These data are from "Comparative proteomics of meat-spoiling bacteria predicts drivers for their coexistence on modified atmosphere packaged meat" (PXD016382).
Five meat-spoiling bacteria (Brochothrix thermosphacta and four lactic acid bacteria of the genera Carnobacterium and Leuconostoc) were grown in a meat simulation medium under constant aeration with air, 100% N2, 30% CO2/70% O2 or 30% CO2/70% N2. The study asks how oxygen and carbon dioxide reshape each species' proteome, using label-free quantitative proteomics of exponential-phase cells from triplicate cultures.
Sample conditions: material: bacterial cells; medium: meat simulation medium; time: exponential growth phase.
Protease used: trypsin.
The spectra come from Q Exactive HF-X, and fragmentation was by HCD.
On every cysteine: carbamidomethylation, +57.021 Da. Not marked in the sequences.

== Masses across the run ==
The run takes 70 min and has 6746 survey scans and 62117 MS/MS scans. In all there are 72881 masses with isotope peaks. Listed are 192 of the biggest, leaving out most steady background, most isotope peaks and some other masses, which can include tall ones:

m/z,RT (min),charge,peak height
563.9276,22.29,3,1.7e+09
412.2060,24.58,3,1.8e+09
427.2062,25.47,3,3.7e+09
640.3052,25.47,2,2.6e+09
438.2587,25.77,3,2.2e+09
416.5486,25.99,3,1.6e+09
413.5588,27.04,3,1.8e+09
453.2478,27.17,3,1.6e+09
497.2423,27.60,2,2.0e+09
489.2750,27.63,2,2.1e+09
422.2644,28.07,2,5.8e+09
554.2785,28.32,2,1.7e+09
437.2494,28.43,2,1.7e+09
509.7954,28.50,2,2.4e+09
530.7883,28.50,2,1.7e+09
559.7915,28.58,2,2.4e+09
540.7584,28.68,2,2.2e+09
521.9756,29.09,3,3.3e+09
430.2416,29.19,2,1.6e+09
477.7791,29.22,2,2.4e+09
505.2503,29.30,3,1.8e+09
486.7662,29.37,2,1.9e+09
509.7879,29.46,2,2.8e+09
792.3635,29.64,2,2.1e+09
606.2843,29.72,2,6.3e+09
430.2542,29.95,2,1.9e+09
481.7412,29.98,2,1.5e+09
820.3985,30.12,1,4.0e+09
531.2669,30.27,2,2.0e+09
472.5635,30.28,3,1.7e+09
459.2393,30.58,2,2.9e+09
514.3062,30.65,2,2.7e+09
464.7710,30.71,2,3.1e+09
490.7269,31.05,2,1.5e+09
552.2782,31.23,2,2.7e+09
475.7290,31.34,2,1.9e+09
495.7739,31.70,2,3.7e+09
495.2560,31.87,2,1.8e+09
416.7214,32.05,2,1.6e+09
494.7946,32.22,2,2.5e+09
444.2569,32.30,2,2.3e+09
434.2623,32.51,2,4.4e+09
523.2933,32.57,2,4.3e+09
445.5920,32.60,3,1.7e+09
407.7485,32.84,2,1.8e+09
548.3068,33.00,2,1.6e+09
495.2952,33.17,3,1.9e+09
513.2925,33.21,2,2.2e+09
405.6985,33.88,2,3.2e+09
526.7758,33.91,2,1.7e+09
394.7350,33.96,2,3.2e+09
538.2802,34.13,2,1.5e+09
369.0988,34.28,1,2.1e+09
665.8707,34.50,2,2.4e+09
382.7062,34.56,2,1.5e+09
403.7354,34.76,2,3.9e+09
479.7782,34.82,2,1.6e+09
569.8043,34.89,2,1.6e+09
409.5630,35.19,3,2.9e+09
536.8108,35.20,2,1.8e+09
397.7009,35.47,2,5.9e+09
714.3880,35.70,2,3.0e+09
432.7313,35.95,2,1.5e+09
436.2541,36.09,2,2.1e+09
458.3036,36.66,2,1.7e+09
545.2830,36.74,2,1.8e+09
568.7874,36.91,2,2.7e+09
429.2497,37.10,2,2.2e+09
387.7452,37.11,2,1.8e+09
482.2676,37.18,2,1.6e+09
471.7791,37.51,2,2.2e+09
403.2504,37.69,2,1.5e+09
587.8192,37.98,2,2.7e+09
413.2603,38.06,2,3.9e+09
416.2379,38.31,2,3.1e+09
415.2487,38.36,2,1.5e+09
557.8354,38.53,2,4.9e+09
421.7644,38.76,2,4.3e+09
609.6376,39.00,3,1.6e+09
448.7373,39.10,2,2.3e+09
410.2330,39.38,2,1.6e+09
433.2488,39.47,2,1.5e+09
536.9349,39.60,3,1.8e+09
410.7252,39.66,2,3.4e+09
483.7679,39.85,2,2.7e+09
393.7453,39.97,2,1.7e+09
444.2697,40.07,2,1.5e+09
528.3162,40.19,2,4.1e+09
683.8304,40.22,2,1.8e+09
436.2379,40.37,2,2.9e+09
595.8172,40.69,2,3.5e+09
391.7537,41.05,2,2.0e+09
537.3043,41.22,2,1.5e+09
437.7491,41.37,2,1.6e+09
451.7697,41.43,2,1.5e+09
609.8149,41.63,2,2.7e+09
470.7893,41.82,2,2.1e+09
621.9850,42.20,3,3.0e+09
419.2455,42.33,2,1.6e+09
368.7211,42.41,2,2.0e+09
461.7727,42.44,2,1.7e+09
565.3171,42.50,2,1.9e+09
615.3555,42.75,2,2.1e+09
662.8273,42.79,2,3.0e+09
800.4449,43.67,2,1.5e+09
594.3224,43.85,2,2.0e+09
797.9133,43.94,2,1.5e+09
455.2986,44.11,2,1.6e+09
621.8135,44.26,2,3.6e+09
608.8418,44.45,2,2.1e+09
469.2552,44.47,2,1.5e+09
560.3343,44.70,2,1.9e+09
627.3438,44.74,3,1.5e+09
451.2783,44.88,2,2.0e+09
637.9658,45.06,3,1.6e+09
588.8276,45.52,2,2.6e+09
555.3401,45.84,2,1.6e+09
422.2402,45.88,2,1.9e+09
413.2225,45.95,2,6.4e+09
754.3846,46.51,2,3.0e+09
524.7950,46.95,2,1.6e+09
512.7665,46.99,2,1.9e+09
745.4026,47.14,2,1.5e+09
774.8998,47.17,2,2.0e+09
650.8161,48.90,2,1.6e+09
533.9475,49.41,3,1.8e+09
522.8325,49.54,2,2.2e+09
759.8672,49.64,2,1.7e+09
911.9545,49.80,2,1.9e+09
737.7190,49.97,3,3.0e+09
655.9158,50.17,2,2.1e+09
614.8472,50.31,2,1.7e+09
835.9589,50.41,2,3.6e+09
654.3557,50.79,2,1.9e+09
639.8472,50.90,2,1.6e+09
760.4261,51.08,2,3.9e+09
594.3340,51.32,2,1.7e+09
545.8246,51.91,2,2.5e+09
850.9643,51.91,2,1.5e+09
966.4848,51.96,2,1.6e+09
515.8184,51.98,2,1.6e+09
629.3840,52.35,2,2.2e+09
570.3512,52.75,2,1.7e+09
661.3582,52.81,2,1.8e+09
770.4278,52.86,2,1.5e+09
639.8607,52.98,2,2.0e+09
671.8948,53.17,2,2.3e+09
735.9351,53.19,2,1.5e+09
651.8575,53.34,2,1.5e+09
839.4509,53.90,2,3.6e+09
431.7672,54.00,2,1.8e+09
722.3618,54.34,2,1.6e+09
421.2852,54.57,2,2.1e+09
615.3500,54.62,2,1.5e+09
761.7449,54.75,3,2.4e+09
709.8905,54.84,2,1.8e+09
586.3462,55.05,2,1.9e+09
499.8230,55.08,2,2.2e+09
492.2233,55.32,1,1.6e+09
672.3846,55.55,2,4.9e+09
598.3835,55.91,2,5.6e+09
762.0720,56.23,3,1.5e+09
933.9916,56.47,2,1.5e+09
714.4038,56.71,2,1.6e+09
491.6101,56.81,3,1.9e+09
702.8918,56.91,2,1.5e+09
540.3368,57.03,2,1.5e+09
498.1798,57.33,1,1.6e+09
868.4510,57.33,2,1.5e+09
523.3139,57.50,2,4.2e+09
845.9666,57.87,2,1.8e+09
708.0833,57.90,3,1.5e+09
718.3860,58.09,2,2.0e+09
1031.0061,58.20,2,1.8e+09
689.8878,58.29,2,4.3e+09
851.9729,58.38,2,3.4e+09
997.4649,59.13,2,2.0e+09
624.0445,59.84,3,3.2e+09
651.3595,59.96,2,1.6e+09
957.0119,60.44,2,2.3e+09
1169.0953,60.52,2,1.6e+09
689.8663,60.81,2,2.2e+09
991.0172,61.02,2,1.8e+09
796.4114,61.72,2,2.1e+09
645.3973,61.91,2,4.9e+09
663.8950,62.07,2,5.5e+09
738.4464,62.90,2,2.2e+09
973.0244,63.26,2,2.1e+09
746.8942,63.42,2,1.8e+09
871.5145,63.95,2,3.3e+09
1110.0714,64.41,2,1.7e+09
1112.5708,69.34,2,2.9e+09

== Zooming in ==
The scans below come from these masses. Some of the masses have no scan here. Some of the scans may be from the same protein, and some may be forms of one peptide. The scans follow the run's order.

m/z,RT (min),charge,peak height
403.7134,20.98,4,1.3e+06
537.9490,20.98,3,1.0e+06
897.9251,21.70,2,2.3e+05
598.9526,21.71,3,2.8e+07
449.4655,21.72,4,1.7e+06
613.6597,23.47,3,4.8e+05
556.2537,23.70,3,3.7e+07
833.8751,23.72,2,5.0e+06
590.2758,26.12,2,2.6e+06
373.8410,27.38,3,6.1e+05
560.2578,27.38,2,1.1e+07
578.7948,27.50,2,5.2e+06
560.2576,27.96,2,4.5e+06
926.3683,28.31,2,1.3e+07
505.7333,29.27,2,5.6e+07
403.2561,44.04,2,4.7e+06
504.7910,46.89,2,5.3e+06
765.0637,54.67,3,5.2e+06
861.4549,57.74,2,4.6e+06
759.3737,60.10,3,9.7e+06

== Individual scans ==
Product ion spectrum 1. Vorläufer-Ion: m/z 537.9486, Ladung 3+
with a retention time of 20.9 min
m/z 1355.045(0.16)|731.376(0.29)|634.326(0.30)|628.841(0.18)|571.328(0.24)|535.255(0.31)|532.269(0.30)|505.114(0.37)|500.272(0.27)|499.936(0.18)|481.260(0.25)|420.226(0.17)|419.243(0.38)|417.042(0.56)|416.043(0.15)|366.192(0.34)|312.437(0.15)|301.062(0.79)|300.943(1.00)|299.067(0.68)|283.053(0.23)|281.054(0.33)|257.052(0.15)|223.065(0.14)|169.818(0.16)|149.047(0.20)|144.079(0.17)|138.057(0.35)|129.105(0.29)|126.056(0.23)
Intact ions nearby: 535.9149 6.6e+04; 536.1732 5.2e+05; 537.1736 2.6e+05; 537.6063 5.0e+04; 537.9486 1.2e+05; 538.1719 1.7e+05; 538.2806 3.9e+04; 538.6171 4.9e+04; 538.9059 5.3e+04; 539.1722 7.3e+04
Ranking:
1. NGPSDGPKKPVDSTGR [good]
Annotation:
y4: 420.226
y5 +D: 535.255
y6 +V: 634.326
y7 +P: 731.376
y7++: 366.192
y11++: 571.328
y12++ +D: 628.841
y15+++ +GPS: 499.936
a2: 144.079
parent-NH3+++: 532.269
y15+++ 13C: 500.272

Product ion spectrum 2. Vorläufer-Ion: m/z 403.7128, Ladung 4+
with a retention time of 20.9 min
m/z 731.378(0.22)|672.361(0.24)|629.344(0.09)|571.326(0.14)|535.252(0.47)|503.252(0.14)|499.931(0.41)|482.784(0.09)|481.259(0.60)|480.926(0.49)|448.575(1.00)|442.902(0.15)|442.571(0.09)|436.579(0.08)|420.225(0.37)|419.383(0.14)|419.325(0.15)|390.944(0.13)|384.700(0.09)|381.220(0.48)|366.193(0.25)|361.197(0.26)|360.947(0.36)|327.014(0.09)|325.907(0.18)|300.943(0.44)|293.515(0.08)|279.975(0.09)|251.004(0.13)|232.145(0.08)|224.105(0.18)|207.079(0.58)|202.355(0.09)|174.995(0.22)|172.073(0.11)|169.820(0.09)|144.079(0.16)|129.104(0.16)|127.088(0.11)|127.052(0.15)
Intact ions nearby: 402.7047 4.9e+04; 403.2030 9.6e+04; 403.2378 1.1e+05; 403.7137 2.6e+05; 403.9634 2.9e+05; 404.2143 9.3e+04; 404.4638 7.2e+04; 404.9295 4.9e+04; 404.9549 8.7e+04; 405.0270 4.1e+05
Same neutral mass as scan 1, in a different charge state and at about the same time. Shared peaks include scan 1's y4, y5, y7, y7++, y11++ and y15+++.
Ranking:
1. NGPSDGPKKPVDSTGR [firm]
Annotation:
y2 +GR: 232.145
y4 +ST: 420.225
y5 +D: 535.252
y7 +PV: 731.378
y7++: 366.193
y11++: 571.326
y11+++: 381.220
y13++ +SD: 672.361
y13+++: 448.575
y14+++ +P: 480.926
y14++++: 360.947
y15+++ +G: 499.931
b2 +NG: 172.073
a2: 144.079
y14++++ 13C: 361.197
y14+++ 13C: 481.259

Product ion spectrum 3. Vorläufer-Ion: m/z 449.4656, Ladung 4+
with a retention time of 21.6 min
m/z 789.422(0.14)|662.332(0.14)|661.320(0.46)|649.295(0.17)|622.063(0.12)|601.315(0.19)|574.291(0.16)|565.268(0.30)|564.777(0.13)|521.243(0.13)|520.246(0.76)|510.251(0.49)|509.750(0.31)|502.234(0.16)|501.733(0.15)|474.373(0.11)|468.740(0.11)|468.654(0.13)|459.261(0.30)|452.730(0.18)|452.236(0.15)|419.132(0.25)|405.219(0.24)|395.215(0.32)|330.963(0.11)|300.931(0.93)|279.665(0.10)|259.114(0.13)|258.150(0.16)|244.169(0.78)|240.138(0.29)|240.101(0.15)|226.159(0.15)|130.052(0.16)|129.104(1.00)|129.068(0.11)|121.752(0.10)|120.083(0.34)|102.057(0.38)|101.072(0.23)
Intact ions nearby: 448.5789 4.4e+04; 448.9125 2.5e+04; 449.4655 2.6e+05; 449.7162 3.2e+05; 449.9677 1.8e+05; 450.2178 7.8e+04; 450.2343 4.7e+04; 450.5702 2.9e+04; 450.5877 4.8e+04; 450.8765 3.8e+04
Ranking:
1. KEFDEQNN[Deamidated]KSDSQPK [tentative]
2. KEFDEQN[Deamidated]NKSDSQPK [tentative]
Annotation (first sequence):
y2 +PK: 244.169
y4 +SQ: 459.261
y5 +D: 574.291
y6 +S: 661.320
y7 +K: 789.422
y7++: 395.215
y8++ +N[Deamidated]: 452.730
y9++ +N: 509.750
b2 +KE: 258.150
b3 +F: 405.219
b4 +D: 520.246
b5 +E: 649.295
y1-H2O: 129.104
y2-H2O: 226.159
y10-H2O++: 564.777
y10-NH3++: 565.268
b2-H2O: 240.138
b4-H2O: 502.234
Q immonium: 101.072
E immonium: 102.057
F immonium: 120.083

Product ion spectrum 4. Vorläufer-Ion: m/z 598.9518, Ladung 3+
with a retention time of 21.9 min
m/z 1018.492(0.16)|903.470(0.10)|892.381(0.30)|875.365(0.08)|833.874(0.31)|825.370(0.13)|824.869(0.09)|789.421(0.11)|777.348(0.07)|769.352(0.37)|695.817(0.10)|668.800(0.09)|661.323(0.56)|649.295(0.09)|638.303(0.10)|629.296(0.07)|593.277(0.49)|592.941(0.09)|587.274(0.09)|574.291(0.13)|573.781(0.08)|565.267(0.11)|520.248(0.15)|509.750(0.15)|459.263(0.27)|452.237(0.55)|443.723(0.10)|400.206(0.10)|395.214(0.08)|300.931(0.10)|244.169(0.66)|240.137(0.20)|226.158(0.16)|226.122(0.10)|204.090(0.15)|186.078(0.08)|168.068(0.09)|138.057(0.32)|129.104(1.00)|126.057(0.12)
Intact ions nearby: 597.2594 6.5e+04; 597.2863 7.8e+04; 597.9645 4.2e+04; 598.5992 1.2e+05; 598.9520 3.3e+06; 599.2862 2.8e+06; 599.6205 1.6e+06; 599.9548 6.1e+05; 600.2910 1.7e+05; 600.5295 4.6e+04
Ranking:
1. KEFDEQN[Deamidated]NKSDSQPK [firm]
Annotation:
y2 +PK: 244.169
y4 +SQ: 459.263
y5 +D: 574.291
y6 +S: 661.323
y7 +K: 789.421
y7++: 395.214
y8 +N: 903.470
y8++: 452.237
y9 +N[Deamidated]: 1018.492
y9++: 509.750
y10++ +Q: 573.781
y11++ +E: 638.303
y12++ +D: 695.817
y13++ +F: 769.352
y14++ +E: 833.874
b4: 520.248
b5 +E: 649.295
b6 +Q: 777.348
b7 +N[Deamidated]: 892.381
b11++: 668.800
b14++ +SQP: 824.869
y1-H2O: 129.104
y2-H2O: 226.158
y8-NH3++: 443.723
y10-NH3++: 565.267
y11-H2O++: 629.296
b2-H2O: 240.137
parent-NH3+++: 593.277
int(QP): 226.122
b14++ 13C: 825.370

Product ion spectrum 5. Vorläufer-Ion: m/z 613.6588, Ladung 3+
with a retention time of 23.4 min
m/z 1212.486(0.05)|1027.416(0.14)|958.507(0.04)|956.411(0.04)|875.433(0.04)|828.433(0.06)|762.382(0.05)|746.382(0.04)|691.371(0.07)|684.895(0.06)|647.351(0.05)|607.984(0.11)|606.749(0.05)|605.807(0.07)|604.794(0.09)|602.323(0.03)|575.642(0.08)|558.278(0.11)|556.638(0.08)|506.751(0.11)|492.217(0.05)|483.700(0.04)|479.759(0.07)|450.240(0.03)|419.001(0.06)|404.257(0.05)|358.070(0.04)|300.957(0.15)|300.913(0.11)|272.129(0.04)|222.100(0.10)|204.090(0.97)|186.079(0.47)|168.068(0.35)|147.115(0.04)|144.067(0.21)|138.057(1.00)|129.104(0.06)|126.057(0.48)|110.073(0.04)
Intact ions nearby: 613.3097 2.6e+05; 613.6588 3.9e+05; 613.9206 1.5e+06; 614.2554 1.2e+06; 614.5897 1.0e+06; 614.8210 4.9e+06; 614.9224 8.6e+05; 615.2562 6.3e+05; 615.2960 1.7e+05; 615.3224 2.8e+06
Against scan 1, this peptide measures about 227.13 Da heavier. Moved by the same mass, divided by the ion's charge: scan 1's y4 to 647.351 (y6 here), y5 to 762.382 (y7 here), y7 to 958.507 (y9 here), y7++ to 479.759 (y9++ here), y11++ to 684.895 (y13++ here).
Ranking:
1. NGPSDGPKKPVDSTGRVQ [tentative]
Annotation:
y6: 647.351
y7 +D: 762.382
y9 +PV: 958.507
y9++: 479.759
y13++: 684.895
y16+++ +PSD: 556.638
y17+++ +G: 575.642
parent-NH3+++: 607.984

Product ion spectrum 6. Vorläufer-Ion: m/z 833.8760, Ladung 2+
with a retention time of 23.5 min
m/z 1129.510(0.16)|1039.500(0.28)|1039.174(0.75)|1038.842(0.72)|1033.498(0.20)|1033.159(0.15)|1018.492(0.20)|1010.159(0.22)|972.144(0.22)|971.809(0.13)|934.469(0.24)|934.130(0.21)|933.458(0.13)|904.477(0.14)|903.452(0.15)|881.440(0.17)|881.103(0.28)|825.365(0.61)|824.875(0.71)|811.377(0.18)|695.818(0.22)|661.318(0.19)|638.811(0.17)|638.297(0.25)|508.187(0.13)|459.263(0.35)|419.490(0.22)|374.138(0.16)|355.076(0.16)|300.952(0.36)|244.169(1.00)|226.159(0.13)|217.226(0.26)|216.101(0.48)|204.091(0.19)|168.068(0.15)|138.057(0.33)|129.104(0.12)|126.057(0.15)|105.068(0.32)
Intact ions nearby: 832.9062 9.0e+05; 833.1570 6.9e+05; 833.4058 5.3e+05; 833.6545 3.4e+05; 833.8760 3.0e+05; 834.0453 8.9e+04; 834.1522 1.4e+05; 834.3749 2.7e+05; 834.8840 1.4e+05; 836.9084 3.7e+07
Compared with scan 4, this peptide measures about 128.10 Da lighter. The peaks in common include that scan's y2, y4, y6, y8, y9, y11++ and y12++.
Ranking:
1. EFDEQN[Deamidated]NKSDSQPK [good]
2. EFDEQNN[Deamidated]KSDSQPK [speculative]
The fragments leave the site open.
Annotation (first sequence):
y2 +PK: 244.169
y4 +SQ: 459.263
y6 +SD: 661.318
y8 +NK: 903.452
y9 +N[Deamidated]: 1018.492
y11++ +EQ: 638.297
y12++ +D: 695.818
y1-H2O: 129.104
y2-H2O: 226.159
y10-NH3: 1129.510
b3-H2O: 374.138
parent-H2O++: 824.875
parent-NH3++: 825.365

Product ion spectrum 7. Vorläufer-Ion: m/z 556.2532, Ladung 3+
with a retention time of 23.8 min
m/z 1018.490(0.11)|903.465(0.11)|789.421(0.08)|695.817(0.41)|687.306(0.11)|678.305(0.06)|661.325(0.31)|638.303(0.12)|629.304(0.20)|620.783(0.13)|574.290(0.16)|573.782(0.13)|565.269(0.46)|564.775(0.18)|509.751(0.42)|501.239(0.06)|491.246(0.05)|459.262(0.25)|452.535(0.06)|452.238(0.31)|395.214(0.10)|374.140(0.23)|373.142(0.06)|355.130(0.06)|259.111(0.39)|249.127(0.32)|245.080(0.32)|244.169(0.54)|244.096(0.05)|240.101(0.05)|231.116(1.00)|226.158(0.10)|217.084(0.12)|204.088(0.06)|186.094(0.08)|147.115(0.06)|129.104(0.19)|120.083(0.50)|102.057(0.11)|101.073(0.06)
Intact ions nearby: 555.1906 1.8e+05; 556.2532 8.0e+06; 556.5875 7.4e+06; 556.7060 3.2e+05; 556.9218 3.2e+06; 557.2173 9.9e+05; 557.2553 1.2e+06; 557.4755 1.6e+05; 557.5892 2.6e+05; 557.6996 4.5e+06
Same neutral mass as scan 6, in a different charge state and at about the same time. Shared peaks include that scan's y2, y4, y6, y8, y9, y11++ and y12++.
Ranking:
1. EFDEQN[Deamidated]NKSDSQPK [firm]
Annotation:
y1 +K: 147.115
y2 +P: 244.169
y4 +SQ: 459.262
y5 +D: 574.290
y6 +S: 661.325
y7 +K: 789.421
y7++: 395.214
y8 +N: 903.465
y8++: 452.238
y9 +N[Deamidated]: 1018.490
y9++: 509.751
y10++ +Q: 573.782
y11++ +E: 638.303
y12++ +D: 695.817
y1-H2O: 129.104
y2-H2O: 226.158
y9-NH3++: 501.239
y10-H2O++: 564.775
y10-NH3++: 565.269
y11-H2O++: 629.304
y12-NH3++: 687.306
b2-H2O: 259.111
b3-H2O: 374.140
a1: 102.057
a2: 249.127
int(DE-CO): 217.084
int(QN[Deamidated]): 244.096
int(DE): 245.080
int(DEQ-H2O): 355.130
int(DEQ): 373.142
Q immonium: 101.073
F immonium: 120.083

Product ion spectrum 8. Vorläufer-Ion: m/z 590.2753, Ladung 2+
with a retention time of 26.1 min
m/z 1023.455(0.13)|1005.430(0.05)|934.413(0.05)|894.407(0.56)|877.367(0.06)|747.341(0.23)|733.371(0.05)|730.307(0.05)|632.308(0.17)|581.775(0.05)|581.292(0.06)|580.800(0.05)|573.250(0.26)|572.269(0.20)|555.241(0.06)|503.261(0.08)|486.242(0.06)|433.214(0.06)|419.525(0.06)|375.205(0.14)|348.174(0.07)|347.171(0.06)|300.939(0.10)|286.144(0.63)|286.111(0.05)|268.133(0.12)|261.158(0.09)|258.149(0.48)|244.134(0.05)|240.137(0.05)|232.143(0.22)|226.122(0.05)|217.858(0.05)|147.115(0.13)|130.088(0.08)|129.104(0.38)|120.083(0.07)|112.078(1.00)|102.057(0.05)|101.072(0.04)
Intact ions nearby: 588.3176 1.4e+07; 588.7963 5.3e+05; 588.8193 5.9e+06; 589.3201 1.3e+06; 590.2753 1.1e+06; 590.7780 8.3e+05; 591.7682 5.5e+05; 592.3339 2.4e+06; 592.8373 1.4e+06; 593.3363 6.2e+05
Ranking:
1. [Formyl]-KEFDEQNNK [good]
Annotation:
y1 +K: 147.115
y2 +N: 261.158
y3 +N: 375.205
y4 +Q: 503.261
y5 +E: 632.308
y6 +D: 747.341
y7 +F: 894.407
y8 +E: 1023.455
b2 +[Formyl]-KE: 286.144
b3 +F: 433.214
y1-NH3: 130.088
y2-NH3: 244.134
y4-NH3: 486.242
y6-NH3: 730.307
y7-NH3: 877.367
y8-H2O: 1005.430
b2-H2O: 268.133
a1: 129.104
a2: 258.149
Q immonium: 101.072
E immonium: 102.057
F immonium: 120.083

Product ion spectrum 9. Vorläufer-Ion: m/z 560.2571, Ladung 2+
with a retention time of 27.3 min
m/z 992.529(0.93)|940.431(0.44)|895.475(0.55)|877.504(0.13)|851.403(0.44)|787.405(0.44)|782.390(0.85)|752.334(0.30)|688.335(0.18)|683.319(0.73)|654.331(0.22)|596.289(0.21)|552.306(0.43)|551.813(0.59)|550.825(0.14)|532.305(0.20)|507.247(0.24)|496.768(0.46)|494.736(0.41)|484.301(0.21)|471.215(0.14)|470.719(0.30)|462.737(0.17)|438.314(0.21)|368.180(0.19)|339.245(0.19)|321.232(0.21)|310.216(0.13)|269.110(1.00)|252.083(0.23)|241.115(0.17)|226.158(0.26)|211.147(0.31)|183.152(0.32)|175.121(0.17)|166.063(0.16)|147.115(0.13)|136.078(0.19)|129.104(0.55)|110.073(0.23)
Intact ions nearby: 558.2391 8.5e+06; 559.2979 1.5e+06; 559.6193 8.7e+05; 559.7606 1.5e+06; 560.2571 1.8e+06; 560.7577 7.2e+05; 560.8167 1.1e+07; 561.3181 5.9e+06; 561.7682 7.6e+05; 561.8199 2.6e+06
Ranking:
1. MHVDDVM[Oxidation]TR [firm]
Annotation:
y1 +R: 175.121
y6: 752.334
y7 +V: 851.403
y8++ +H: 494.736
b2 +MH: 269.110
b3 +V: 368.180
y6-CH4SO: 688.335
y7-CH4SO: 787.405
y8-CH4SO++: 462.737
a2: 241.115
H immonium: 110.073

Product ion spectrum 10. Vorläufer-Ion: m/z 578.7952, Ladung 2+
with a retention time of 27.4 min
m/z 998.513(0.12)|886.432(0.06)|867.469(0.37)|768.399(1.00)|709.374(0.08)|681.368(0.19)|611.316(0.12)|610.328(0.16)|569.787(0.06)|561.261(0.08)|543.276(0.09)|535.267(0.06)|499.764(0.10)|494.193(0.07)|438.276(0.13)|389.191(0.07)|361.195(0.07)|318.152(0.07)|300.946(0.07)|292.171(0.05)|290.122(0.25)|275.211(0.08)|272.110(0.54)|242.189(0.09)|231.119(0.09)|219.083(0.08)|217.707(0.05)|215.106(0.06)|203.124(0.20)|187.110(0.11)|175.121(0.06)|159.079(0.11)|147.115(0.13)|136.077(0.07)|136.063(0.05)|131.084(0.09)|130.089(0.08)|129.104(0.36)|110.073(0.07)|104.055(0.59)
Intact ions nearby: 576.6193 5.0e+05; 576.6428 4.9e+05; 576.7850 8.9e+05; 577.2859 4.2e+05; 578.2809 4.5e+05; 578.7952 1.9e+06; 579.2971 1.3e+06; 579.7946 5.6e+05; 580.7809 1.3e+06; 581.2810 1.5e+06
Ranking: no confident match

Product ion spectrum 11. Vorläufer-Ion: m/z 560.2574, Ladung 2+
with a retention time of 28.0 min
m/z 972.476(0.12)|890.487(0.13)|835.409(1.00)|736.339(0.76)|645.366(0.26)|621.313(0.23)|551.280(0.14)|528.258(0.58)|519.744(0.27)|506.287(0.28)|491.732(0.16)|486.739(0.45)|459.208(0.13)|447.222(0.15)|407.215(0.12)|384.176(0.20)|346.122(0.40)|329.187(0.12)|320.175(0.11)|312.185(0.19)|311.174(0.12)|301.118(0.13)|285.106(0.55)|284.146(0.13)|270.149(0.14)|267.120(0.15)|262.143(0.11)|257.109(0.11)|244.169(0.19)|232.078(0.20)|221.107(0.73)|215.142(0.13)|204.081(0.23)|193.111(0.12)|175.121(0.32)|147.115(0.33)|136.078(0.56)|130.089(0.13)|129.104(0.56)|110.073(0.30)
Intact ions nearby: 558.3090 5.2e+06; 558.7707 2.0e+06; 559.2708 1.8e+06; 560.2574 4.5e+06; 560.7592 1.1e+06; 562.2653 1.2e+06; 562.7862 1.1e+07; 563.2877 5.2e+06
Ranking:
1. M[Oxidation]HVDDVMTR [firm]
Annotation:
y1 +R: 175.121
y3 +MT: 407.215
y4 +V: 506.287
y5 +D: 621.313
y6 +D: 736.339
y7 +V: 835.409
y8 +H: 972.476
y8++: 486.739
b2 +M[Oxidation]H: 285.106
b3 +V: 384.176
b2-CH4SO: 221.107
b3-CH4SO: 320.175
a2: 257.109
parent-CH4SO++: 528.258
H immonium: 110.073

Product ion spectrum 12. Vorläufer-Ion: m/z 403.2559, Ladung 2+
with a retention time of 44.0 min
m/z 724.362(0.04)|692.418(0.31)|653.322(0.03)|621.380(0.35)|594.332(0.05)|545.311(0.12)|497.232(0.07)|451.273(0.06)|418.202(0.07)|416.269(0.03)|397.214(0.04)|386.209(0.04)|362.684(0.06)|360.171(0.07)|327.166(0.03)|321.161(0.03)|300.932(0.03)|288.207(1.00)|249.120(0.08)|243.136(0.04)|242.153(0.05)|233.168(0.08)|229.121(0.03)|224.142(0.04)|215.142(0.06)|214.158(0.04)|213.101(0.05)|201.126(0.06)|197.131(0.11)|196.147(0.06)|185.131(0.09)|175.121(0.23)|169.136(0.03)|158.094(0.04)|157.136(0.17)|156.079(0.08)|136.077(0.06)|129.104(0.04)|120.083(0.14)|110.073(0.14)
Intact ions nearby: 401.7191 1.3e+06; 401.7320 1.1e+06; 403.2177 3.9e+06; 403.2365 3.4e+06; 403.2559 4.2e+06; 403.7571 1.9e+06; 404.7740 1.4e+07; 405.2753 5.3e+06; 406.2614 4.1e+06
Ranking:
1. IAGLLYR [good]
Annotation:
y1 +R: 175.121
y3 +LY: 451.273
y5 +GL: 621.380
y6 +A: 692.418
b2 +IA: 185.131
b3 +G: 242.153
y1-NH3: 158.094
y2-NH3: 321.161
b3-H2O: 224.142
a2: 157.136
a3: 214.158
Y immonium: 136.077

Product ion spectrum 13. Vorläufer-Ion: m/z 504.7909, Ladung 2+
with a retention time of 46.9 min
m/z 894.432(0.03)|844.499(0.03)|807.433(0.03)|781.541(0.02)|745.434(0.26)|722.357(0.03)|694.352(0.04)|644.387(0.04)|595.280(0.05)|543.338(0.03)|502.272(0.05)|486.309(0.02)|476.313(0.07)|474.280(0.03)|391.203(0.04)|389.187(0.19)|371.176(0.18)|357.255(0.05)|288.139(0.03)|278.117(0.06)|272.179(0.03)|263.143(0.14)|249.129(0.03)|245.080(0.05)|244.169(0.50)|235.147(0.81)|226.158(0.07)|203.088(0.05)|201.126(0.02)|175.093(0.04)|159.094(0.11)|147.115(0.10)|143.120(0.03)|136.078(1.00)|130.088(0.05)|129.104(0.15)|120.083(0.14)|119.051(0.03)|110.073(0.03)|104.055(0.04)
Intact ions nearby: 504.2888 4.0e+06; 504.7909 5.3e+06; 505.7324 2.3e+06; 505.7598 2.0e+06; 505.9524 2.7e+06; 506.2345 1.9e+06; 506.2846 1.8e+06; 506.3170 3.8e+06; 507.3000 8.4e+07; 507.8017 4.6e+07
Ranking:
1. YVTTWIPK picked at isotope +1 [firm]
Annotation:
y1 +K: 147.115
y2 +P: 244.169
y3 +I: 357.255
y4 +W: 543.338
y5 +T: 644.387
y6 +T: 745.434
y7 +V: 844.499
b2 +YV: 263.143
y1-H2O: 129.104
y1-NH3: 130.088
y2-H2O: 226.158
a2: 235.147
int(VT): 201.126
int(TW): 288.139
int(TTW-H2O): 371.176
int(TTW): 389.187
int(TTWI): 502.272
Y immonium: 136.078
W immonium: 159.094

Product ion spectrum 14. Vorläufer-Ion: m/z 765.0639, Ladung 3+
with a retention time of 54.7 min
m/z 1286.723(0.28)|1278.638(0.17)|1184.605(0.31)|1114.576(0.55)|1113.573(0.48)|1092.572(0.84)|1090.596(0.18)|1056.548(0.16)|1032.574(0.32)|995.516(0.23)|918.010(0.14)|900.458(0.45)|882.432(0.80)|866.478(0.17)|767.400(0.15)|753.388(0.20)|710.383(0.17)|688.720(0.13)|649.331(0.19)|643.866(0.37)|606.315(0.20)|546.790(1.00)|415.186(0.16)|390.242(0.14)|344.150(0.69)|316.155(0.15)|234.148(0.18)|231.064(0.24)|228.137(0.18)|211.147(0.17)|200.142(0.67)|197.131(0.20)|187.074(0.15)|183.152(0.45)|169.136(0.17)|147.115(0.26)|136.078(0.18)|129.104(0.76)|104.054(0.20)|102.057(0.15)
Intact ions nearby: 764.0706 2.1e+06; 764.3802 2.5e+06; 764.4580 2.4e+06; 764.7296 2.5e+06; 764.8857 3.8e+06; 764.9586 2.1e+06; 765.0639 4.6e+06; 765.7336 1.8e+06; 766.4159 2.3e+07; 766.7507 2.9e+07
Ranking:
1. QEADKLVVMGEPIGDSSLFEK picked at isotope +1 [good]
Annotation:
y1 +K: 147.115
y6: 710.383
y8 +GD: 882.432
y9 +I: 995.516
y10 +P: 1092.572
y10++: 546.790
y12 +GE: 1278.638
b12++: 649.331
y1-H2O: 129.104
y5-NH3: 606.315
b7-NH3: 767.400
b8-NH3: 866.478
E immonium: 102.057
M immonium: 104.054

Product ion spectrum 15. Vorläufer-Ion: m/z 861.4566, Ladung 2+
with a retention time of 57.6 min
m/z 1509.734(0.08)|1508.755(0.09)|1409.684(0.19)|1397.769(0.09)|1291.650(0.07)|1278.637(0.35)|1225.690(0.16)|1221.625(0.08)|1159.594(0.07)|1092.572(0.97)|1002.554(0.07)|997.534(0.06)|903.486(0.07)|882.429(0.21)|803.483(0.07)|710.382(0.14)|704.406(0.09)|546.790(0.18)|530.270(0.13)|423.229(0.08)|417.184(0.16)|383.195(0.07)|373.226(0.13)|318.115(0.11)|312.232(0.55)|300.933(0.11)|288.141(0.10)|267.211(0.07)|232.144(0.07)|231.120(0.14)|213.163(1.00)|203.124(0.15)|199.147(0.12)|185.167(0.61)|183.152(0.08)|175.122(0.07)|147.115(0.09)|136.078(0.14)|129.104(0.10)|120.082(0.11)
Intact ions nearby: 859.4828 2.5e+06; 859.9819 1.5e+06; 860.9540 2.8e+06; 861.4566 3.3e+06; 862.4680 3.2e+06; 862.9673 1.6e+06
Ranking:
1. LVVMGEPIGDSSLFEK picked at isotope +1 [firm]
Annotation:
y1 +K: 147.115
y3 +FE: 423.229
y6 +SSL: 710.382
y8 +GD: 882.429
y10 +PI: 1092.572
y10++: 546.790
y11 +E: 1221.625
y12 +G: 1278.637
y13 +M: 1409.684
y14 +V: 1508.755
b2 +LV: 213.163
b3 +V: 312.232
y1-H2O: 129.104
a2: 185.167
int(VV): 199.147
int(VM-CO): 203.124
int(VM): 231.120
int(VMG): 288.141
int(MGE): 318.115
int(PIGD): 383.195
int(VMGE): 417.184
F immonium: 120.082

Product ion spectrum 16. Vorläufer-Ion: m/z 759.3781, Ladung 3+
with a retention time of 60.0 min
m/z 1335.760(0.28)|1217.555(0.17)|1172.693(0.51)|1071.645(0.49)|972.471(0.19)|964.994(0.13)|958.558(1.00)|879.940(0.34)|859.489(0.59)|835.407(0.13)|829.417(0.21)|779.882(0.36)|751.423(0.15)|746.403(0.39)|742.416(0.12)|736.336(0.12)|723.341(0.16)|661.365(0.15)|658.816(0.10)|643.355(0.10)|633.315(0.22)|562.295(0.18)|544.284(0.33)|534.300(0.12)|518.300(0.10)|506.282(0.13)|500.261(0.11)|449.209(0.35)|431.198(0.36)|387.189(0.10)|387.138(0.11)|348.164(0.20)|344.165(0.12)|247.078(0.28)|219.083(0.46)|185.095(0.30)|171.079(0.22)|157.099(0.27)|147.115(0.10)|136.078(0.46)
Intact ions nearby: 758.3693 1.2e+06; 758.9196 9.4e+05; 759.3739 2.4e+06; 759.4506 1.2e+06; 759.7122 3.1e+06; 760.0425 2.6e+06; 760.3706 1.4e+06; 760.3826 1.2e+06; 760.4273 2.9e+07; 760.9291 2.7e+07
Against scan 11, this peptide measures about 1156.61 Da heavier. The peaks in common include that scan's y4, y6, y7 and y8.
Ranking:
1. DMTGLTVIEVNMHVDDVMTR [good]
Annotation:
y4: 506.282
y6 +DD: 736.336
y7 +V: 835.407
y8 +H: 972.471
y10 +NM: 1217.555
y11++ +V: 658.816
y12++ +E: 723.341
y13++ +I: 779.882
y14++ +V: 829.417
y15++ +T: 879.940
y17++ +GL: 964.994
b2 +DM: 247.078
b4-H2O: 387.138
a2: 219.083

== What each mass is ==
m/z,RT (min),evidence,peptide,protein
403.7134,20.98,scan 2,NGPSDGPKKPVDSTGR,Stress response regulator gls24 homolog (A0A7Z8G6Y4)
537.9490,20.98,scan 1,NGPSDGPKKPVDSTGR,Stress response regulator gls24 homolog (A0A7Z8G6Y4)
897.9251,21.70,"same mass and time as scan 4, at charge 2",KEFDEQN[Deamidated]NKSDSQPK,Stress response regulator gls24 homolog (A0A7Z8G6Y4)
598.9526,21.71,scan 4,KEFDEQN[Deamidated]NKSDSQPK,Stress response regulator gls24 homolog (A0A7Z8G6Y4)
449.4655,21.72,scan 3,KEFDEQNN[Deamidated]KSDSQPK (uncertain),Stress response regulator gls24 homolog (A0A7Z8G6Y4)
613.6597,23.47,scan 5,NGPSDGPKKPVDSTGRVQ (uncertain),"Stress response regulator gls24 homolog (A0A7Z8G6Y4), if the peptide is right"
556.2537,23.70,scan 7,EFDEQN[Deamidated]NKSDSQPK,Stress response regulator gls24 homolog (A0A7Z8G6Y4)
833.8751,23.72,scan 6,EFDEQN[Deamidated]NKSDSQPK (site uncertain),Stress response regulator gls24 homolog (A0A7Z8G6Y4)
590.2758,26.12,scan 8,[Formyl]-KEFDEQNNK,Stress response regulator gls24 homolog (A0A7Z8G6Y4)
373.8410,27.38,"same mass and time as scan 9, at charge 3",MHVDDVM[Oxidation]TR,Stress response regulator gls24 homolog (A0A7Z8G6Y4)
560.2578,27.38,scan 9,MHVDDVM[Oxidation]TR,Stress response regulator gls24 homolog (A0A7Z8G6Y4)
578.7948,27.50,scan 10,not assigned,-
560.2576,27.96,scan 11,M[Oxidation]HVDDVMTR,Stress response regulator gls24 homolog (A0A7Z8G6Y4)
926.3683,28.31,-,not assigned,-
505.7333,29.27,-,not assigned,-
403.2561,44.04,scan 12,IAGLLYR,mprF
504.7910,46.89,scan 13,YVTTWIPK picked at isotope +1,mprF
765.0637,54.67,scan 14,QEADKLVVMGEPIGDSSLFEK picked at isotope +1,mprF
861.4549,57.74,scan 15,LVVMGEPIGDSSLFEK picked at isotope +1,mprF
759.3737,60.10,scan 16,DMTGLTVIEVNMHVDDVMTR,Stress response regulator gls24 homolog (A0A7Z8G6Y4)

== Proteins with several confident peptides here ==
- Scans 1, 2, 3, 4, 6, 7, 8, 9, 11 and 16: 6 peptides of Stress response regulator gls24 homolog (CKN69_00100, A0A7Z8G6Y4). These scans cover residues 113-163 of its 165 residues. Scan 5 may belong here too.
- Scans 12, 13, 14 and 15: 4 peptides of Bifunctional lysylphosphatidylglycerol flippase/synthetase MprF (mprF, A0AAW8R8W7). These scans cover residues 565-585, 788-794 and 812-819 of its 849 residues.